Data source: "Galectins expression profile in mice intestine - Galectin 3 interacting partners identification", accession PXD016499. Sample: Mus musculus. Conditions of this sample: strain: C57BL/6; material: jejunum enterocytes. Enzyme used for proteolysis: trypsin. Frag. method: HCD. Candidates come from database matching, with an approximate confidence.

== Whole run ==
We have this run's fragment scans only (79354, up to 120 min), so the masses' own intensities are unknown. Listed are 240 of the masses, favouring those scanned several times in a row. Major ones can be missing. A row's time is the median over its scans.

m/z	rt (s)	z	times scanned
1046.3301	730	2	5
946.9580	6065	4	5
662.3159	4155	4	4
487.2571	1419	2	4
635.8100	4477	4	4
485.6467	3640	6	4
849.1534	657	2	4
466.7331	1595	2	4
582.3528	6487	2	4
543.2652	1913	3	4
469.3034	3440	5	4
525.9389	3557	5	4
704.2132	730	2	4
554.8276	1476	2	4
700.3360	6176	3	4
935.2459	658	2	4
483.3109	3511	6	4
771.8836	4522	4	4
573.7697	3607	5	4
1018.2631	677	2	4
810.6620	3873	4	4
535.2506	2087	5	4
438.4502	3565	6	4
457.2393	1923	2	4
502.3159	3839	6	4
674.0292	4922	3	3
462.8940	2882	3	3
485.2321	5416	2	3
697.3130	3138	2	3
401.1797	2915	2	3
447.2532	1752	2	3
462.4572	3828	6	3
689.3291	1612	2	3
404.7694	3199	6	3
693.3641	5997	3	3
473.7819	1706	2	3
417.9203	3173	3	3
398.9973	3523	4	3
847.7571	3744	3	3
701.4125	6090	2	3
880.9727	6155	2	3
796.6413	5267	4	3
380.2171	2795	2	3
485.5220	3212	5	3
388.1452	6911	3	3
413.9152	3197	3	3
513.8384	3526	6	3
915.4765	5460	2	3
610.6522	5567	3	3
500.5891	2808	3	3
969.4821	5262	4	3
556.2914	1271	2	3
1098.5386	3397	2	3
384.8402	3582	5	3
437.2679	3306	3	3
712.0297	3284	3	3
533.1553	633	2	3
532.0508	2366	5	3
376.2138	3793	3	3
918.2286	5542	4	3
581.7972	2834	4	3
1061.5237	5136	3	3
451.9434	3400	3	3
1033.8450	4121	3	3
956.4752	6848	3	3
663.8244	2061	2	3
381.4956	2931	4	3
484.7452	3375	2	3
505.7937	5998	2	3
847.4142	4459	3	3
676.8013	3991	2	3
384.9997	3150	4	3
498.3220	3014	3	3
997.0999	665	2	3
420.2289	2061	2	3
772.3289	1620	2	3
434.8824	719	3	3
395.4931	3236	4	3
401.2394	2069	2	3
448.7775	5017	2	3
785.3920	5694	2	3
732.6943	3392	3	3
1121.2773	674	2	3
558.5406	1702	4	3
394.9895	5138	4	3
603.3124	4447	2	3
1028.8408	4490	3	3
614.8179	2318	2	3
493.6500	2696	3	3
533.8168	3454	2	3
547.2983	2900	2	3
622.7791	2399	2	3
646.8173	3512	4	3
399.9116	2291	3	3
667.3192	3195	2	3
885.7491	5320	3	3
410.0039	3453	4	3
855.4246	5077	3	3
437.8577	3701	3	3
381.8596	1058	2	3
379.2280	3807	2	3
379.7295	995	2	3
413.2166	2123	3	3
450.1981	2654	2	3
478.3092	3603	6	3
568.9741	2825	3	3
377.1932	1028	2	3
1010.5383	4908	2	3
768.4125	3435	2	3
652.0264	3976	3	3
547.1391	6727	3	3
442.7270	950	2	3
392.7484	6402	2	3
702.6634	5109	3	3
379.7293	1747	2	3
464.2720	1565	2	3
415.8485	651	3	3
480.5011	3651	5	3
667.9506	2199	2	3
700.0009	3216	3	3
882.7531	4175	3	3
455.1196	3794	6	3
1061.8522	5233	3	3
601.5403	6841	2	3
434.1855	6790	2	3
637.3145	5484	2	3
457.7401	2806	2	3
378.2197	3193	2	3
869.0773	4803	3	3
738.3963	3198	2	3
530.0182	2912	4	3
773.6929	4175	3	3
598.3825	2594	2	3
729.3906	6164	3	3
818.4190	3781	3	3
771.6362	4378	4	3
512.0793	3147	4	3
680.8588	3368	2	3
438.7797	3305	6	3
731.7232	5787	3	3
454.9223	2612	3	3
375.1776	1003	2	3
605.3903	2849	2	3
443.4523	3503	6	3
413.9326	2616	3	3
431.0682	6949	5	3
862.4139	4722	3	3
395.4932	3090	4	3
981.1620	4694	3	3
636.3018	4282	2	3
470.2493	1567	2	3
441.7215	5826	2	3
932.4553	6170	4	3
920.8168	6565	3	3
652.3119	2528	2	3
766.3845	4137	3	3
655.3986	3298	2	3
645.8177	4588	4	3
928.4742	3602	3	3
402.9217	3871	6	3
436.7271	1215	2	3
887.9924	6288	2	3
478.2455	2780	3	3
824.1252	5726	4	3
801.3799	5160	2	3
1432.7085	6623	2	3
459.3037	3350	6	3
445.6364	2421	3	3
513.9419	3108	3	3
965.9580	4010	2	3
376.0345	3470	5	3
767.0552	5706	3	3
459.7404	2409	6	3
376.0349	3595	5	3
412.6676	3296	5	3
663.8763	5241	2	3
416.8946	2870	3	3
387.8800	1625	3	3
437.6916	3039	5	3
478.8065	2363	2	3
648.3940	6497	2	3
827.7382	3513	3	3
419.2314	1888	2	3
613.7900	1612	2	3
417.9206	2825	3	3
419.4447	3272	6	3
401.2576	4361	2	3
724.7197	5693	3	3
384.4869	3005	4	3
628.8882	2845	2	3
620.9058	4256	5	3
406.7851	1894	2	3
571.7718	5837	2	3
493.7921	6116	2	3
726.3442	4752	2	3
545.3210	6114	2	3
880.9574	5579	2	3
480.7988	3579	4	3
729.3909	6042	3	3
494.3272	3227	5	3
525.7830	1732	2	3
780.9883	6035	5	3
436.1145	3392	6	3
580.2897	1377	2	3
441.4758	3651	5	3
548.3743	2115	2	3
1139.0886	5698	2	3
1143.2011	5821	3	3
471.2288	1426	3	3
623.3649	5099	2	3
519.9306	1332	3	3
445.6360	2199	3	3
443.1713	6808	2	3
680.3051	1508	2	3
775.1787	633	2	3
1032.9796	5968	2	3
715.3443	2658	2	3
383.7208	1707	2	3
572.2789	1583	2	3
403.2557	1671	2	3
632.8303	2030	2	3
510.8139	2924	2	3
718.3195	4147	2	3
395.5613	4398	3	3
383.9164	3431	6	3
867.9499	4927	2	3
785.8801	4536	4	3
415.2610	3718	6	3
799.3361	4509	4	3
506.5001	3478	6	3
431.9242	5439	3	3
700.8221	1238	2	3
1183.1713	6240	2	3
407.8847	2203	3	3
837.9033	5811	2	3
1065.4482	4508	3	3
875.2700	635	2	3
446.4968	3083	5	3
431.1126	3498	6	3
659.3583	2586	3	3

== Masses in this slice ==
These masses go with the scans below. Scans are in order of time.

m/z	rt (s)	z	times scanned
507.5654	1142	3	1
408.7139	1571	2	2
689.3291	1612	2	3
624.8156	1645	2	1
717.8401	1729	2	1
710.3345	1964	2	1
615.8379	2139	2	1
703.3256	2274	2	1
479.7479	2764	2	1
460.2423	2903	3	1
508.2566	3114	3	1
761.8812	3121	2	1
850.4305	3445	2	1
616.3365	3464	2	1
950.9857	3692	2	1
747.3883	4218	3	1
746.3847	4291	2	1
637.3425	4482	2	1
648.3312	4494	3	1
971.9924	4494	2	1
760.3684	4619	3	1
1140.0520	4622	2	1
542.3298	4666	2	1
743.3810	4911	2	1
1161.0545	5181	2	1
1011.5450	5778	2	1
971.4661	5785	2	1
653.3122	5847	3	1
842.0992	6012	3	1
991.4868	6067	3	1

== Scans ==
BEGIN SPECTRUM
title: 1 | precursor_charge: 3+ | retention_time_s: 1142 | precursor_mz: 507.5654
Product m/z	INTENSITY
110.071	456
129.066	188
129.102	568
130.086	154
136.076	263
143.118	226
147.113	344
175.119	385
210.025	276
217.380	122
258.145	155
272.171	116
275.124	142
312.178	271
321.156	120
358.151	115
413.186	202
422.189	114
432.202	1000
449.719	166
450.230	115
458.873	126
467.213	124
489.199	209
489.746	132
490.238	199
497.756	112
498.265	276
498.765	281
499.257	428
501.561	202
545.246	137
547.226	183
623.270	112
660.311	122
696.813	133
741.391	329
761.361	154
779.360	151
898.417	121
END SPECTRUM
Matches:
#1 GAGYHHHTLDPC[+57.0215]R [almost certain]
Peak identities:
y3+	432.20
immonium H	110.07
y1+	175.12
immonium Y	136.08
parent-H2O+++	501.56
b2+	129.07
y4+	547.23
y7++	449.72
y6+	761.36
int(HH)	275.12
b10++	545.25
y11++	696.81
y5+	660.31
y7+	898.42
int(GYH)	358.15
b8-H2O++	422.19
b6+	623.27

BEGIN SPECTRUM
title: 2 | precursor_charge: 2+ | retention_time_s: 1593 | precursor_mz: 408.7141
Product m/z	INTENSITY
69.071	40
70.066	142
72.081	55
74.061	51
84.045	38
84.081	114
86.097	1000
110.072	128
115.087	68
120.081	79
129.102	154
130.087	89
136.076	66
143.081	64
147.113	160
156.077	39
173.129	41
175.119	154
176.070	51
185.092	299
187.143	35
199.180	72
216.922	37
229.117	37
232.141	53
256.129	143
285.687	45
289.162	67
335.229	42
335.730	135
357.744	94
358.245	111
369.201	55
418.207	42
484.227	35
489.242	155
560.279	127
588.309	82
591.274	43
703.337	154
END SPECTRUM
Matches:
#1 IN[+0.9840]GLENR [almost certain]
Peak identities:
immonium L/I	86.10
y1+	175.12
y6+	703.34
y5+	588.31
y2+	289.16
y3+	418.21
immonium E-H2O	84.05
b2+	229.12

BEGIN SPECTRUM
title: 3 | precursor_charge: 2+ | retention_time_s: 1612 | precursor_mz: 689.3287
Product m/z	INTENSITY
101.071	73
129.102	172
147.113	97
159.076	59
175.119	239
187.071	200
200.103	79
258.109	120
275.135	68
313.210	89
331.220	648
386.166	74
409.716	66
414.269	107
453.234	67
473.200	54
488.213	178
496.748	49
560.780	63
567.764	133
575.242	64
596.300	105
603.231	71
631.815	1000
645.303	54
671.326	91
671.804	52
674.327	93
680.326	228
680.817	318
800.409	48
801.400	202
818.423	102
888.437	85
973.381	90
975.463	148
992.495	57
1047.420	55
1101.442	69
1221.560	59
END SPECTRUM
Matches:
#1 DAAQSSPAFGDRR [almost certain]
Peak identities:
y12++	631.82
y2+	331.22
parent-NH3++	680.82
y1+	175.12
parent-H2O++	680.33
y7-NH3+	801.40
b2+	187.07
int(PAFGD)	488.21
y9-NH3+	975.46
b3+	258.11
y11++	596.30
y7+	818.42
y2-H2O+	313.21
y8-NH3+	888.44
int(AQ)	200.10
b4+	386.17
immonium Q	101.07
y8++	453.23
y7++	409.72
y10++	560.78
a2+	159.08
y9+	992.50
b5+	473.20
y9++	496.75
y7-H2O+	800.41

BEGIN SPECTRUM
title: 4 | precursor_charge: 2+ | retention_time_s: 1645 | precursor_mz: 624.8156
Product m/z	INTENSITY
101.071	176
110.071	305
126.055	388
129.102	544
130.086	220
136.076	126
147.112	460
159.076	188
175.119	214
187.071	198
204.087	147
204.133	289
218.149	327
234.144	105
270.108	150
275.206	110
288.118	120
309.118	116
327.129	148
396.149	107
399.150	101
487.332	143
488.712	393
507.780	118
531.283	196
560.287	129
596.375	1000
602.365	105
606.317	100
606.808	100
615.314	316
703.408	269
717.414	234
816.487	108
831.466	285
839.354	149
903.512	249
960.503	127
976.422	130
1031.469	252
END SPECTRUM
Matches:
#1 YRPEEAGIDAK [about even]
Peak identities:
y1-H2O+	129.10
y1+	147.11
y2+	218.15
b9+	1031.47
y1-NH3+	130.09
immonium Y	136.08

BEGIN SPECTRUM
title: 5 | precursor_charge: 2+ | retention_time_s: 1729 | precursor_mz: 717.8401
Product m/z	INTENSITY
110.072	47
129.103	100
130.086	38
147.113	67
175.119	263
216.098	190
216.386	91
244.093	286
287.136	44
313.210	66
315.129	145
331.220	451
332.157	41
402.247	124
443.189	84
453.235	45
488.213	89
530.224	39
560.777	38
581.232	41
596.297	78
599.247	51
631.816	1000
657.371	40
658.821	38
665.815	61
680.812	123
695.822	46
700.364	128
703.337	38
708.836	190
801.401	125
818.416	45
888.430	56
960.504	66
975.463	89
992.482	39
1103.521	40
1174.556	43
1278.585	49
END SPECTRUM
Relative to scan 3, the neutral mass is about 57.02 Da heavier. The peaks in common include that scan's y1+, y2+, y8++, y9+, y10++, y11++ and y12++. Shifted by that mass: scan 3's b2+ to 244.09, b3+ to 315.13, b4+ to 443.19, b5+ to 530.22.
Matches:
#1 [+57.0215]-DAAQSSPAFGDRR [more likely than not]
#2 D[+57.0215]AAQSSPAFGDRR [less likely]
The site of the modification is ambiguous.
Peak identities for the leading candidate:
y12++	631.82
y2+	331.22
b2+	244.09
y1+	175.12
a2+	216.10
parent-H2O++	708.84
b3+	315.13
y7-NH3+	801.40
y9-NH3+	975.46
int(PAFGD)	488.21
b4+	443.19
y11++	596.30
y2-H2O+	313.21
y8-NH3+	888.43
b6-H2O+	599.25
y8++	453.24
a3+	287.14
y11-NH3+	1174.56
y10-NH3+	1103.52
y9+	992.48
b5+	530.22
y10++	560.78

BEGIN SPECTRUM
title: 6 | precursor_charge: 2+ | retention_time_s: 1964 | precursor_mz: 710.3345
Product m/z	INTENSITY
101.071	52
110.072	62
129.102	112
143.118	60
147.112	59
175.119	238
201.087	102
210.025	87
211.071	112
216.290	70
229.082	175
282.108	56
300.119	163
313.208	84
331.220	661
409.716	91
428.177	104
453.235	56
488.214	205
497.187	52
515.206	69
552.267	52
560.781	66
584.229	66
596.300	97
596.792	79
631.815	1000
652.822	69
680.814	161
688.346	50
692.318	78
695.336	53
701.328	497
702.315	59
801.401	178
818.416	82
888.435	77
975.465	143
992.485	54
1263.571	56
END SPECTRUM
Against scan 3, the neutral mass is about 42.01 Da heavier. Shared peaks include scan 3's y2+, y7+, y7++, y8++, y9+, y10++, y11++ and y12++. Moved by the same mass: that scan's b2+ to 229.08, b3+ to 300.12, b4+ to 428.18, b5+ to 515.21.
Matches:
#1 [+42.0106]-DAAQSSPAFGDRR [more likely than not]
Peak identities:
y12++	631.82
y2+	331.22
parent-H2O++	701.33
y1+	175.12
int(PAFGD)	488.21
y7-NH3+	801.40
b2+	229.08
b3+	300.12
y9-NH3+	975.47
b2-H2O+	211.07
b4+	428.18
a2+	201.09
y11++	596.30
y7++	409.72
y2-H2O+	313.21
y7+	818.42
y8-NH3+	888.44
b5+	515.21
b6-H2O+	584.23
y10++	560.78
y8++	453.24
b3-H2O+	282.11
y9+	992.49
immonium Q	101.07
y10-NH3++	552.27

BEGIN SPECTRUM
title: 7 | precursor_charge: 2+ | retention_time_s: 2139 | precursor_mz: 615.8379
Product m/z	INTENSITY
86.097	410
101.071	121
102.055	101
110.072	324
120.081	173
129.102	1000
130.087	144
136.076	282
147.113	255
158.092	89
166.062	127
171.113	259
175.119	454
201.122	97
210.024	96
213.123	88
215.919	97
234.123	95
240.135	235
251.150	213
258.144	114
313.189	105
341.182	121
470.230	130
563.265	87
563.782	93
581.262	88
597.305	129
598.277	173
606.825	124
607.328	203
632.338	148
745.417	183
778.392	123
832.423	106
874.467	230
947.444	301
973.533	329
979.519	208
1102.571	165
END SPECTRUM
Matches:
#1 KEVELTEINR [almost certain]
Peak identities:
y1+	175.12
immonium L/I	86.10
y8+	973.53
b2-H2O+	240.14
y7+	874.47
parent-NH3++	607.33
y6+	745.42
y9+	1102.57
y5+	632.34
parent-H2O++	606.83
b2+	258.14
immonium E	102.06
y1-NH3+	158.09

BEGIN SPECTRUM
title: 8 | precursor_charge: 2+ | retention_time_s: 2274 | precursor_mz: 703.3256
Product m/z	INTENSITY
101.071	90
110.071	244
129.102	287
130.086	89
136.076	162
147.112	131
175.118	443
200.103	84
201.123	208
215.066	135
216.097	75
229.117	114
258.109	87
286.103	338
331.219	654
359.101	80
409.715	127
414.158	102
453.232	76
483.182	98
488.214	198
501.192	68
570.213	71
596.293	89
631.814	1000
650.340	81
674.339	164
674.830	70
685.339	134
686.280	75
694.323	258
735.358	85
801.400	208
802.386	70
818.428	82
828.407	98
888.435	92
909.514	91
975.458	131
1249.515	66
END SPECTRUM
Against scan 3, this peptide measures about 27.99 Da heavier. The peaks in common include that scan's y1+, y2+, y7+, y7++, y8++, y11++ and y12++. Shifted by that mass: scan 3's b2+ to 215.07, b3+ to 286.10, b4+ to 414.16, b5+ to 501.19.
Matches:
#1 [+27.9949]-DAAQSSPAFGDRR [highly likely]
Peak identities:
y12++	631.81
y2+	331.22
y1+	175.12
b3+	286.10
parent-H2O++	694.32
y7-NH3+	801.40
int(PAFGD)	488.21
b2+	215.07
y9-NH3+	975.46
y7++	409.72
b4+	414.16
b5-H2O+	483.18
y8-NH3+	888.44
immonium Q	101.07
y11++	596.29
a3+	258.11
int(AQ)	200.10
y7+	818.43
y5+	650.34
y8++	453.23
int(QS)	216.10
b6-H2O+	570.21
b5+	501.19

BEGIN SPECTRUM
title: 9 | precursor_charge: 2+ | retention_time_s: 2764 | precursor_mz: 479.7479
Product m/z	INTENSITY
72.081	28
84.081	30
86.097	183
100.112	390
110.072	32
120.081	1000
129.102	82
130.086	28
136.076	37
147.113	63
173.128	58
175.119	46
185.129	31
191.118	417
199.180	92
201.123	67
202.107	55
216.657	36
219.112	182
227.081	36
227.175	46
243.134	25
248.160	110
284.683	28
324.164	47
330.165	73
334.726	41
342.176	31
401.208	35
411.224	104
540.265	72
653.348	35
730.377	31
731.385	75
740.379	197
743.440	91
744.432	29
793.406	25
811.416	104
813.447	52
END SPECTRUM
Matches:
#1 FASLEYTK [almost certain]
Peak identities:
immonium F	120.08
a2+	191.12
y6+	740.38
immonium L/I	86.10
b2+	219.11
y2+	248.16
y3+	411.22
y7+	811.42
y1-H2O+	129.10
int(SLE)	330.17
y4+	540.27
int(SL)	201.12
y1+	147.11
int(SL-CO)	173.13
immonium Y	136.08
y5+	653.35
immonium K-NH3	84.08
y1-NH3+	130.09
int(LE)	243.13
y7-H2O+	793.41

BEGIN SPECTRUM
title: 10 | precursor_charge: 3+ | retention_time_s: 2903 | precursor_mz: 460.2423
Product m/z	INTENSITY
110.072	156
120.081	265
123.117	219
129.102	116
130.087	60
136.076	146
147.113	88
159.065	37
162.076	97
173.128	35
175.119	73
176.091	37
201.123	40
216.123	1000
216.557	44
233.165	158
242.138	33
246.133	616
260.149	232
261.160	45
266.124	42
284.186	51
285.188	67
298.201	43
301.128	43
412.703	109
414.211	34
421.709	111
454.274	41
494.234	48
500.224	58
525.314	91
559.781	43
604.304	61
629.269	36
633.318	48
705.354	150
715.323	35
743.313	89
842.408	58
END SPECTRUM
Matches:
#1 LFLYHTVENSR [almost certain]
Peak identities:
immonium F	120.08
a2+	233.17
immonium H	110.07
y6+	705.35
immonium Y	136.08
y7++	421.71
y7-H2O++	412.70
y1+	175.12
y5+	604.30
y7+	842.41
y8-H2O++	494.23
y10++	633.32
b2+	261.16
y9++	559.78
int(LYH)	414.21

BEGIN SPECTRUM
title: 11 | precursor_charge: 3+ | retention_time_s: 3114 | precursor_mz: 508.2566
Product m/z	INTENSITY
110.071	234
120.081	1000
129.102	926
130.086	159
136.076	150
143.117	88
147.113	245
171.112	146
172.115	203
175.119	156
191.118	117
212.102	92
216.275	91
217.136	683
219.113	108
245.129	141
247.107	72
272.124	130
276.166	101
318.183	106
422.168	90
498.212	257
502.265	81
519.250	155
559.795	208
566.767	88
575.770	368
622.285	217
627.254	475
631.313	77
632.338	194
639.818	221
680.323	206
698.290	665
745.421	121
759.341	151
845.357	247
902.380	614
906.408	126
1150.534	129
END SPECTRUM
Matches:
#1 MIKPFFHSLC[+57.0215]DK [almost certain]
Peak identities:
immonium F	120.08
y1-H2O+	129.10
a2+	217.14
y9++	575.77
int(HSLC[+57.0215])	498.21
y1+	147.11
immonium H	110.07
y10++	639.82
y5+	622.29
y1-NH3+	130.09
y6+	759.34
b2+	245.13
y9+	1150.53
y7+	906.41
y3+	422.17
y9-H2O++	566.77
b10++	631.31

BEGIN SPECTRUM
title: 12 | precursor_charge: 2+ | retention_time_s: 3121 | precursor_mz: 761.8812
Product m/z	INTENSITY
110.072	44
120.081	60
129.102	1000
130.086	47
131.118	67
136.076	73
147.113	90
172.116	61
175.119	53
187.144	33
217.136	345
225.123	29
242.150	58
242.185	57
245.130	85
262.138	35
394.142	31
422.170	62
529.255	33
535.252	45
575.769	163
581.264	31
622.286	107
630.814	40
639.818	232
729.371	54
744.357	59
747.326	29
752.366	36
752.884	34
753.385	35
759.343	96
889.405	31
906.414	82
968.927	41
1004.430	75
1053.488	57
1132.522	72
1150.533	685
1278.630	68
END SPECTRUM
Same neutral mass as scan 11, in a different charge state and at about the same time. The peaks in common include scan 11's y1+, y3+, y5+, y6+, y7+, y9+, y9++ and y10++.
Matches:
#1 MIKPFFHSLC[+57.0215]DK [almost certain]
Peak identities:
y1-H2O+	129.10
y9+	1150.53
a2+	217.14
y10++	639.82
y9++	575.77
y5+	622.29
y6+	759.34
y1+	147.11
b2+	245.13
y7+	906.41
y9-H2O+	1132.52
y10+	1278.63
y3+	422.17
immonium F	120.08
int(IK)	242.19
y8+	1053.49
int(PFFHSL)	729.37
y1-NH3+	130.09
y4+	535.25
immonium H	110.07
y10-H2O++	630.81
y2+	262.14
int(PFFH)	529.26

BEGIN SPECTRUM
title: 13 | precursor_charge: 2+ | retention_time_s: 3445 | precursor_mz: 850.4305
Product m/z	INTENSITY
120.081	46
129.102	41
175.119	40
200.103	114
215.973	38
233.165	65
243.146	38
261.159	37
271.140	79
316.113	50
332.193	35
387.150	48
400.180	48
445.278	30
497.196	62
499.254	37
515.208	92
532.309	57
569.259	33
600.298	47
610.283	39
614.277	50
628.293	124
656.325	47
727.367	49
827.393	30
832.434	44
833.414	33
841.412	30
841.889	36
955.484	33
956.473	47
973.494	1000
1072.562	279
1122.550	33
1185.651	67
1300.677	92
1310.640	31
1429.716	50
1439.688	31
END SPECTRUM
Matches:
#1 GAAAEDIVPSEQSLGQK [almost certain]
Peak identities:
y9+	973.49
y10+	1072.56
b7+	628.29
b3+	200.10
y12+	1300.68
b6+	515.21
b4+	271.14
y11+	1185.65
b6-H2O+	497.20
y5+	532.31
int(AED)	316.11
y13+	1429.72
b8+	727.37
int(AAED)	387.15
b5+	400.18
y9-NH3+	956.47
a7+	600.30
y1-H2O+	129.10
b7-H2O+	610.28
a4+	243.15
y3+	332.19
y9-H2O+	955.48
y4+	445.28

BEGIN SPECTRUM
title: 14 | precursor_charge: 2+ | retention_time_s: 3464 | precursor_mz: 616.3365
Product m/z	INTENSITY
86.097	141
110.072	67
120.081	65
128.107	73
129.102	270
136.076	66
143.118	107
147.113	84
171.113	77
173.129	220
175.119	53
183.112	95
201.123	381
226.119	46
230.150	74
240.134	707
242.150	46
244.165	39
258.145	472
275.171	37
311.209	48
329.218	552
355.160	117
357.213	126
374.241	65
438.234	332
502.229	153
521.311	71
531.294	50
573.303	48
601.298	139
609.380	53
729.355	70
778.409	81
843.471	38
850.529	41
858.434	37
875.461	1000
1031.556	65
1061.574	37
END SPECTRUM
Matches:
#1 VTGVPGAEFVQK [almost certain]
Peak identities:
y8+	875.46
b3-H2O+	240.13
a4+	329.22
b3+	258.15
b2+	201.12
y8++	438.23
y1-H2O+	129.10
a2+	173.13
int(PGAEF)	502.23
int(PGAEFV)	601.30
b4+	357.21
int(PGAE)	355.16
b2-H2O+	183.11
y1+	147.11
y7+	778.41
a3+	230.15
y4+	521.31
y10+	1031.56
immonium F	120.08
y3+	374.24
int(PGA)	226.12
y2+	275.17
b9+	858.43

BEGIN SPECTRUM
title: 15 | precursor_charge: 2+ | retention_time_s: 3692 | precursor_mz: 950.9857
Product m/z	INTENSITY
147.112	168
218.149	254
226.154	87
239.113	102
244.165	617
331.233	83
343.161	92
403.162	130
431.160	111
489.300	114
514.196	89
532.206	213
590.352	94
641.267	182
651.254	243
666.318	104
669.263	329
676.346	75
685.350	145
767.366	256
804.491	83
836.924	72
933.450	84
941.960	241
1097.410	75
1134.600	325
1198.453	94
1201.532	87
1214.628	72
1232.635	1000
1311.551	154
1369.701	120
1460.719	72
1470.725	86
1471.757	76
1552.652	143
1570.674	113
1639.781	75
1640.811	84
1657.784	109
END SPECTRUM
Matches:
#1 LDNVSHTPSSYIETLPK [highly likely]
Peak identities:
y2+	244.17
y10+	1134.60
b7+	767.37
y1+	147.11
b6+	666.32
b3+	343.16
y2-H2O+	226.15
b15-H2O+	1639.78
y15++	836.92

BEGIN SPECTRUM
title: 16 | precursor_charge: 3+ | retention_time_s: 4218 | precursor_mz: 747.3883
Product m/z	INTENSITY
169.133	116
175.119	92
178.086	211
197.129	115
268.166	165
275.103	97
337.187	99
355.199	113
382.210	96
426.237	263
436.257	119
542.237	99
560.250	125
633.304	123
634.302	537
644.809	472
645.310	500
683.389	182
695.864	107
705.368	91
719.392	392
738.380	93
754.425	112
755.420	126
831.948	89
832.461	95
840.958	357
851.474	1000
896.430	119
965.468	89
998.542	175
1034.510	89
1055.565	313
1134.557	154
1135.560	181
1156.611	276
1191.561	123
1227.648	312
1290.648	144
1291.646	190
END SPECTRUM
Matches:
#1 AAGC[+57.0215]SIPVASVATGFPAGQTHLK [highly likely]
Peak identities:
y8+	851.47
y17++	840.96
y10+	1055.57
y12+	1227.65
y11+	1156.61
y8++	426.24
y6+	683.39
y9+	998.54
int(PVA)	268.17
b6+	560.25
b10-H2O+	896.43
int(PV-CO)	169.13
int(PV)	197.13
int(PVAS)	355.20
y7+	754.43
b6-H2O+	542.24
y17-H2O++	831.95

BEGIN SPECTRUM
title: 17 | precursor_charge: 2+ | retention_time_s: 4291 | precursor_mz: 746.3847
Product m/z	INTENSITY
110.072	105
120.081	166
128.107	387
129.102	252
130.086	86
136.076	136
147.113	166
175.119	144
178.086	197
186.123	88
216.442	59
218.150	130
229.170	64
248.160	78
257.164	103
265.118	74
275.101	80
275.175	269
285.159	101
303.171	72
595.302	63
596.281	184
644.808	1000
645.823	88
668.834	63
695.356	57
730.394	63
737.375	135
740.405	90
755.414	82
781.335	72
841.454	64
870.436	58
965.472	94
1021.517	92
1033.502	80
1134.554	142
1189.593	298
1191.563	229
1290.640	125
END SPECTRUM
Matches:
#1 [+42.0106]-LFGGSFTHQASVAK [less likely]
Peak identities:
a1+	128.11
y12+	1189.59
a2+	275.18
y1-H2O+	129.10
y1+	147.11
immonium F	120.08
parent-H2O++	737.38
y2+	218.15
immonium H	110.07
b2-H2O+	285.16
y7+	740.41
y1-NH3+	130.09
b2+	303.17
y8+	841.45
y13++	668.83
y12++	595.30

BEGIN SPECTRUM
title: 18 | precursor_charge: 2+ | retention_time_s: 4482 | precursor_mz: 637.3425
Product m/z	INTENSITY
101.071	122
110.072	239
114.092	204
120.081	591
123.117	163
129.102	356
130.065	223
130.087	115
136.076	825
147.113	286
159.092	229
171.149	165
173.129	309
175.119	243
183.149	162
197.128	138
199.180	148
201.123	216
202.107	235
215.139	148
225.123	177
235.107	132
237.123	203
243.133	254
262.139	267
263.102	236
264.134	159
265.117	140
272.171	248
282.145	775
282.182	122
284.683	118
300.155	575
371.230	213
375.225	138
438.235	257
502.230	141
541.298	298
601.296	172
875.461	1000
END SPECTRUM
Matches:
#1 [+42.0106]-VTGVPGAEFVQK [about even]
Peak identities:
y8+	875.46
b3-H2O+	282.15
immonium F	120.08
b3+	300.16
y1-H2O+	129.10
y1+	147.11
y8++	438.24
b2+	243.13
a1+	114.09
b2-H2O+	225.12
int(PGAEFV)	601.30
a2+	215.14
int(PGAEF)	502.23
int(VP)	197.13
immonium Q	101.07
y1-NH3+	130.09

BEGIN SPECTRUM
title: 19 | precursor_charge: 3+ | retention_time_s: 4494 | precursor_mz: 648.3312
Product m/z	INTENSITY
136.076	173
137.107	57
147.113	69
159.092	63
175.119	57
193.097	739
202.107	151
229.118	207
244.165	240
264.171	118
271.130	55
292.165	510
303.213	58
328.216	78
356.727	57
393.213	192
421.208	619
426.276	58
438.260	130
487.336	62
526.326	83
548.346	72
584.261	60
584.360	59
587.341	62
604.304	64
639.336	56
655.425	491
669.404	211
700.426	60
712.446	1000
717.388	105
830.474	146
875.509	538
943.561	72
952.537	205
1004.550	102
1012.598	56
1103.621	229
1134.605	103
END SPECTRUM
Matches: no peptide assigned

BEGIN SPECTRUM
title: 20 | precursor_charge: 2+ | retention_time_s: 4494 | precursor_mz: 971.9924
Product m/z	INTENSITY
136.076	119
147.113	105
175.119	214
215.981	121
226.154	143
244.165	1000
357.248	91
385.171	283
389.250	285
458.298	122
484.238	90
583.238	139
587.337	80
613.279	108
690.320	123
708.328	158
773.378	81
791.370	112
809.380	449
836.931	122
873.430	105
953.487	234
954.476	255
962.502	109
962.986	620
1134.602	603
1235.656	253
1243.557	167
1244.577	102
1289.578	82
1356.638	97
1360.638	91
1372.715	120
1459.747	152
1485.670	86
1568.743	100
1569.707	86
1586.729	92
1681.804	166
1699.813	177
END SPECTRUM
Compared with scan 15, the neutral mass is about 42.01 Da heavier. Shared peaks include scan 15's y1+, y2+, y10+ and y15++. Moved by the same mass: scan 15's b3+ to 385.17, b6+ to 708.33, b7+ to 809.38.
Matches:
#1 [+42.0106]-LDNVSHTPSSYIETLPK [more likely than not]
Peak identities:
y2+	244.17
parent-H2O++	962.99
y10+	1134.60
b7+	809.38
b3+	385.17
y11+	1235.66
b15+	1699.81
b11+	1243.56
b15-H2O+	1681.80
b6+	708.33
y13+	1459.75
y2-H2O+	226.15
b6-H2O+	690.32
y4+	458.30
y15++	836.93
y12+	1372.72
immonium Y	136.08
b7-H2O+	791.37
b11-H2O++	613.28
y1+	147.11
b14-H2O+	1568.74
b12+	1356.64
b14+	1586.73
y3+	357.25
b4+	484.24
b14-NH3+	1569.71
b13+	1485.67
y5+	587.34

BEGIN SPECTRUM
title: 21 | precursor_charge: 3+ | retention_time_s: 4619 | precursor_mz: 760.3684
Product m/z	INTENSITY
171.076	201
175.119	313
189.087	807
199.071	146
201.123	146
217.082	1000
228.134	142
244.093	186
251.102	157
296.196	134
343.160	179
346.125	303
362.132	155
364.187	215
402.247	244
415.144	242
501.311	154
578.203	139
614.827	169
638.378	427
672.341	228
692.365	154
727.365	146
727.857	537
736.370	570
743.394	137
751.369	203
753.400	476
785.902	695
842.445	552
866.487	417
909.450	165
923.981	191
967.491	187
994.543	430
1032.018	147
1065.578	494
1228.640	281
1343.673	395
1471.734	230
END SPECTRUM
Matches:
#1 SEESYLVQDYAQLDHVQVR [almost certain]
Peak identities:
b2+	217.08
a2+	189.09
y13++	785.90
y12++	736.37
y14++	842.45
y12-NH3++	727.86
y9+	1065.58
y6+	753.40
y8+	994.54
y5+	638.38
y7+	866.49
y11+	1343.67
y1+	175.12
b3+	346.13
y10+	1228.64
y3+	402.25
b4-H2O+	415.14
y12+	1471.73
y11++	672.34
int(SYL)	364.19
y15++	923.98
y16++	967.49
int(QD)	244.09
int(VQD)	343.16
y10++	614.83
int(SY)	251.10
y4+	501.31
y17++	1032.02
b2-H2O+	199.07
y12-H2O++	727.37
int(VQ)	228.13
b5-H2O+	578.20

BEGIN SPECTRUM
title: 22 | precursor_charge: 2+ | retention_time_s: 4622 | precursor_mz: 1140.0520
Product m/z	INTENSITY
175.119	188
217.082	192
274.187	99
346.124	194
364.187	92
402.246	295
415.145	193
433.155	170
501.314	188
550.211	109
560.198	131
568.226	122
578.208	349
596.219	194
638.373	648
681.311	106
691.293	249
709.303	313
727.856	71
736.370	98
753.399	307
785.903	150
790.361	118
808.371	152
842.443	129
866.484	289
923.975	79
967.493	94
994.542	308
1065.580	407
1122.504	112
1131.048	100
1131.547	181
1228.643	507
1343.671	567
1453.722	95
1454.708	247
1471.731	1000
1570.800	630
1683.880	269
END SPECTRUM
Same neutral mass as scan 21, at another charge and at about the same time. Recurring here: that scan's y10+, y11+, y12+, y12++, y13++, y14++, y15++ and y16++.
Matches:
#1 SEESYLVQDYAQLDHVQVR [almost certain]
Peak identities:
y12+	1471.73
y5+	638.37
y13+	1570.80
y11+	1343.67
y10+	1228.64
y9+	1065.58
b5-H2O+	578.21
b6+	709.30
y8+	994.54
y6+	753.40
y3+	402.25
y7+	866.48
y14+	1683.88
b6-H2O+	691.29
y12-NH3+	1454.71
b3+	346.12
b5+	596.22
b4-H2O+	415.15
b2+	217.08
y4+	501.31
y1+	175.12
parent-NH3++	1131.55
b4+	433.16
b7+	808.37
y13++	785.90
y14++	842.44
a5+	568.23
b7-H2O+	790.36
a6+	681.31
parent-H2O++	1131.05
y2+	274.19
y12++	736.37
y12-H2O+	1453.72
y16++	967.49
int(SYL)	364.19
y15++	923.98
y12-NH3++	727.86

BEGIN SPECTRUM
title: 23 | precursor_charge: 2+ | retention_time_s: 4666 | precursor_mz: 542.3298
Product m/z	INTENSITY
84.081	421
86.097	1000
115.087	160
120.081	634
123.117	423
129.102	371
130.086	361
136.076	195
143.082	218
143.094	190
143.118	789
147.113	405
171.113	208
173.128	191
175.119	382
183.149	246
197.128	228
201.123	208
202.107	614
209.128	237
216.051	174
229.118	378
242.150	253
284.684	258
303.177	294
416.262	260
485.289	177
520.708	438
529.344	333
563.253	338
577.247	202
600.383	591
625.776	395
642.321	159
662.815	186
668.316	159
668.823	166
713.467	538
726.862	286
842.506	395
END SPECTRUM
Matches:
#1 AAVELALLGAR [almost certain]
Peak identities:
immonium L/I	86.10
y6+	600.38
y7+	713.47
y8+	842.51
y1+	175.12
y5+	529.34
y3+	303.18
y4+	416.26
b3+	242.15
b2+	143.08
a2+	115.09

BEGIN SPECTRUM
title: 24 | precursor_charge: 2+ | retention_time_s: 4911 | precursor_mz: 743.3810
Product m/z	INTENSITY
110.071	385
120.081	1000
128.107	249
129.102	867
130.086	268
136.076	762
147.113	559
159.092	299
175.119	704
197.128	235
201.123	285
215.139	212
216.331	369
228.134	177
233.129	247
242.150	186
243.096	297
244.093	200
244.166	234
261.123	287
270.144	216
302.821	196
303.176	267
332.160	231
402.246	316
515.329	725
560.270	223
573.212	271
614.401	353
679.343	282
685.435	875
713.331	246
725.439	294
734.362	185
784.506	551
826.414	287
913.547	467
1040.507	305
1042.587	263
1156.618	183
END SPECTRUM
Matches:
#1 [+42.0106]-AESNEEVAVLVQR [almost certain]
Peak identities:
y6+	685.44
y4+	515.33
y1+	175.12
y7+	784.51
y8+	913.55
y5+	614.40
y3+	402.25
b2+	243.10
b5+	573.21
y2+	303.18
y9+	1042.59
parent-H2O++	734.36
y10+	1156.62

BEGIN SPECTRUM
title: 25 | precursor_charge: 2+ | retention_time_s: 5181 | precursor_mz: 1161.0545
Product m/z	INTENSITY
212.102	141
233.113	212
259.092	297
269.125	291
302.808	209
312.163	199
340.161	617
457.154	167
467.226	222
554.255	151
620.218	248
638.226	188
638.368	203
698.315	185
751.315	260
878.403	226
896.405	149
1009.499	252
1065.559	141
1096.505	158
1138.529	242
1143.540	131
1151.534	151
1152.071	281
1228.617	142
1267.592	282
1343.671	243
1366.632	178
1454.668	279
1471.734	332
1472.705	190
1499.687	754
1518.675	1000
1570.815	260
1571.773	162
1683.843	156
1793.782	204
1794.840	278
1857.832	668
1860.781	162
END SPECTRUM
Matches:
#1 [+42.0106]-SEESYLVQDYAQLDHVQVR [less likely]
Peak identities:
y12+	1471.73
b2+	259.09
parent-H2O++	1152.07
y13+	1570.82
b6+	751.32
b5-H2O+	620.22
y11+	1343.67
y5+	638.37
b5+	638.23
b4-H2O+	457.15
y9+	1065.56

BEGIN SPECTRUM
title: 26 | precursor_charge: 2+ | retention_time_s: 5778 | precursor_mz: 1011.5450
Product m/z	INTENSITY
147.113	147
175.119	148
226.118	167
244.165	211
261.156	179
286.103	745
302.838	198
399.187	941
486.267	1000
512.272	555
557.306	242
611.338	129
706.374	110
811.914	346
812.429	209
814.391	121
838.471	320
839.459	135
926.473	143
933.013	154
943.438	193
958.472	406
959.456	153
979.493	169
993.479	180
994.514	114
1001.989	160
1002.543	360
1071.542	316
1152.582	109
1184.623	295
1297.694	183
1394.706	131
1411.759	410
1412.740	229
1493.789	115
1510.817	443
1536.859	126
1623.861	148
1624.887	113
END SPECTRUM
Matches:
#1 [+42.0106]-DQLIVNLLKEEQAPQNK [highly likely]
Peak identities:
y4+	486.27
b3+	399.19
b2+	286.10
b4+	512.27
y13+	1510.82
y12+	1411.76
parent-H2O++	1002.54
b7+	838.47
y9+	1071.54
y10+	1184.62
y5+	557.31
y8+	943.44
y11+	1297.69
y2+	261.16
int(PQ)	226.12
y16++	933.01
y1+	147.11
y12-NH3+	1394.71
b5+	611.34
y13-NH3+	1493.79
y12++	706.37

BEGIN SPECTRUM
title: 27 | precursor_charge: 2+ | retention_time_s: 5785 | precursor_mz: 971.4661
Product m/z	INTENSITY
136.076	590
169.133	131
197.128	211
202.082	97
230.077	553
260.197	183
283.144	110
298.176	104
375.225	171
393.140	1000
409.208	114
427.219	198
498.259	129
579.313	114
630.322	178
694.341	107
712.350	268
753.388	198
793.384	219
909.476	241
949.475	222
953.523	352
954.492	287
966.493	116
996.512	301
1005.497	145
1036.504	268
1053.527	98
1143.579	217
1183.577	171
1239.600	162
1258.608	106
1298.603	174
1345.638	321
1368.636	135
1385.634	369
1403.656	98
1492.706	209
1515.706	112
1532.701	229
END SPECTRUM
Matches:
#1 [+26.0157]-VATEFESFSLDSTFHAK [less likely]
Peak identities:
b2+	197.13
b4+	427.22
y11+	1239.60
y9+	1005.50
y12+	1368.64
a2+	169.13
b4-H2O+	409.21
y13+	1515.71
b3+	298.18

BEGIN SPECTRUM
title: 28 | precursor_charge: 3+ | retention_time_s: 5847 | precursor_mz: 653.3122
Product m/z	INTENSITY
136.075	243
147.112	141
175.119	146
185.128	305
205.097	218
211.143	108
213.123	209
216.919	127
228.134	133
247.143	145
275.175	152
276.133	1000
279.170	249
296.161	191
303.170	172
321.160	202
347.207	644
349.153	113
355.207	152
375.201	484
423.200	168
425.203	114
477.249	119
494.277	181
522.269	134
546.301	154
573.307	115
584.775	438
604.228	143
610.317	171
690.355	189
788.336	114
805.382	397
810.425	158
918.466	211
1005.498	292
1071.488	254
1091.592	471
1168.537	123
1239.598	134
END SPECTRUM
Matches:
#1 [+42.0106]-VATEFESFSLDSTFHAK [highly likely]
Peak identities:
y7+	805.38
a2+	185.13
y9+	1005.50
y8+	918.47
b2+	213.12
b3-H2O+	296.16
y6+	690.36
y3+	355.21
y1+	147.11
y11+	1239.60
b4-H2O+	425.20

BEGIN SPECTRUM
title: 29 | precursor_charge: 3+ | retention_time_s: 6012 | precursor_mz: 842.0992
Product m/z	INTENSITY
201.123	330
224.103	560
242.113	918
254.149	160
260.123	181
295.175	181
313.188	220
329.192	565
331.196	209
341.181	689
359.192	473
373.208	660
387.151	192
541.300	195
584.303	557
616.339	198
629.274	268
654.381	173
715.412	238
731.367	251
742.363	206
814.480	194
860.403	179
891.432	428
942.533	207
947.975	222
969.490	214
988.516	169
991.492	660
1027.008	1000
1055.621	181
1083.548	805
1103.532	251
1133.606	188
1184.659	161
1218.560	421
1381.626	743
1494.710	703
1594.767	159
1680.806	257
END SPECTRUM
Matches:
#1 GTTVIASLTSVLYDDKEFPNPEK [almost certain]
Peak identities:
y18++	1027.01
b3-H2O+	242.11
y19++	1083.55
y11+	1381.63
y12+	1494.71
b4-H2O+	341.18
y17++	991.49
y3+	373.21
y5+	584.30
b4+	359.19
y15++	891.43
y10+	1218.56
int(TV)	201.12
y14+	1680.81
y6+	731.37
y9+	1103.53
y16++	947.98
a4+	331.20
b3+	260.12
y8+	988.52

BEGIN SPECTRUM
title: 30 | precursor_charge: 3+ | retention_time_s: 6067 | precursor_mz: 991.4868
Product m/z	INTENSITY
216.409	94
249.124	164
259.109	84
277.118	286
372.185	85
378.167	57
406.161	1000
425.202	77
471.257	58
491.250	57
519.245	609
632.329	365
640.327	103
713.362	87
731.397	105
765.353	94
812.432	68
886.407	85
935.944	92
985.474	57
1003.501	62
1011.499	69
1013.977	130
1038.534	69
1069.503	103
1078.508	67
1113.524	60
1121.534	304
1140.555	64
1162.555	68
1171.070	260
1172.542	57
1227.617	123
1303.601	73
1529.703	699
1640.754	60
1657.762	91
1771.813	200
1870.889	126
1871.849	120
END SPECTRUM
Matches:
#1 [+42.0106]-YAELLVSQGVVNQPEYEEEISKYDK [highly likely]
Peak identities:
b3+	406.16
y12+	1529.70
b4+	519.25
b5+	632.33
y19++	1121.53
b2+	277.12
y20++	1171.07
y14+	1771.81
a2+	249.12
y17++	1013.98
y15+	1870.89
y21++	1227.62
b6+	731.40
y5+	640.33
y18-NH3++	1069.50
y12++	765.35
y15++	935.94
y13+	1657.76
y14++	886.41
int(VSQG)	372.19
b2-H2O+	259.11
y3+	425.20
y10+	1303.60
y8+	1011.50
y20-NH3++	1162.56
y9+	1140.56
b9+	1003.50
y13-NH3+	1640.75
a4+	491.25
y16++	985.47
a3+	378.17

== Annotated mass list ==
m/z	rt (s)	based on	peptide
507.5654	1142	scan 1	GAGYHHHTLDPC[+57.0215]R
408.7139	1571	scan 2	IN[+0.9840]GLENR
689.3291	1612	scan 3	DAAQSSPAFGDRR
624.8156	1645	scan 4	YRPEEAGIDAK (uncertain)
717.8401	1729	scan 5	[+57.0215]-DAAQSSPAFGDRR (site uncertain)
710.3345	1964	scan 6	[+42.0106]-DAAQSSPAFGDRR (uncertain)
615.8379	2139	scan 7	KEVELTEINR
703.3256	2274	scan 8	[+27.9949]-DAAQSSPAFGDRR
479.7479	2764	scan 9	FASLEYTK
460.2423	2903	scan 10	LFLYHTVENSR
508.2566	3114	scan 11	MIKPFFHSLC[+57.0215]DK
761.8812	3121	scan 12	MIKPFFHSLC[+57.0215]DK
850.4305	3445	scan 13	GAAAEDIVPSEQSLGQK
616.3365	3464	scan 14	VTGVPGAEFVQK
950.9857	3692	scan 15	LDNVSHTPSSYIETLPK
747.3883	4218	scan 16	AAGC[+57.0215]SIPVASVATGFPAGQTHLK
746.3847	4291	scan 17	[+42.0106]-LFGGSFTHQASVAK (only a guess)
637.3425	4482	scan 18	[+42.0106]-VTGVPGAEFVQK (only a guess)
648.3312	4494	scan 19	no label
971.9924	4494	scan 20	[+42.0106]-LDNVSHTPSSYIETLPK (uncertain)
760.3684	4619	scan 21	SEESYLVQDYAQLDHVQVR
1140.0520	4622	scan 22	SEESYLVQDYAQLDHVQVR
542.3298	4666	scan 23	AAVELALLGAR
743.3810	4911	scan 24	[+42.0106]-AESNEEVAVLVQR
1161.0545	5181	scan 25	[+42.0106]-SEESYLVQDYAQLDHVQVR (only a guess)
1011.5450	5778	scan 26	[+42.0106]-DQLIVNLLKEEQAPQNK
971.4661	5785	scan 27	[+26.0157]-VATEFESFSLDSTFHAK (only a guess)
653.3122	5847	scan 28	[+42.0106]-VATEFESFSLDSTFHAK
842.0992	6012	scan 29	GTTVIASLTSVLYDDKEFPNPEK
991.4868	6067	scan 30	[+42.0106]-YAELLVSQGVVNQPEYEEEISKYDK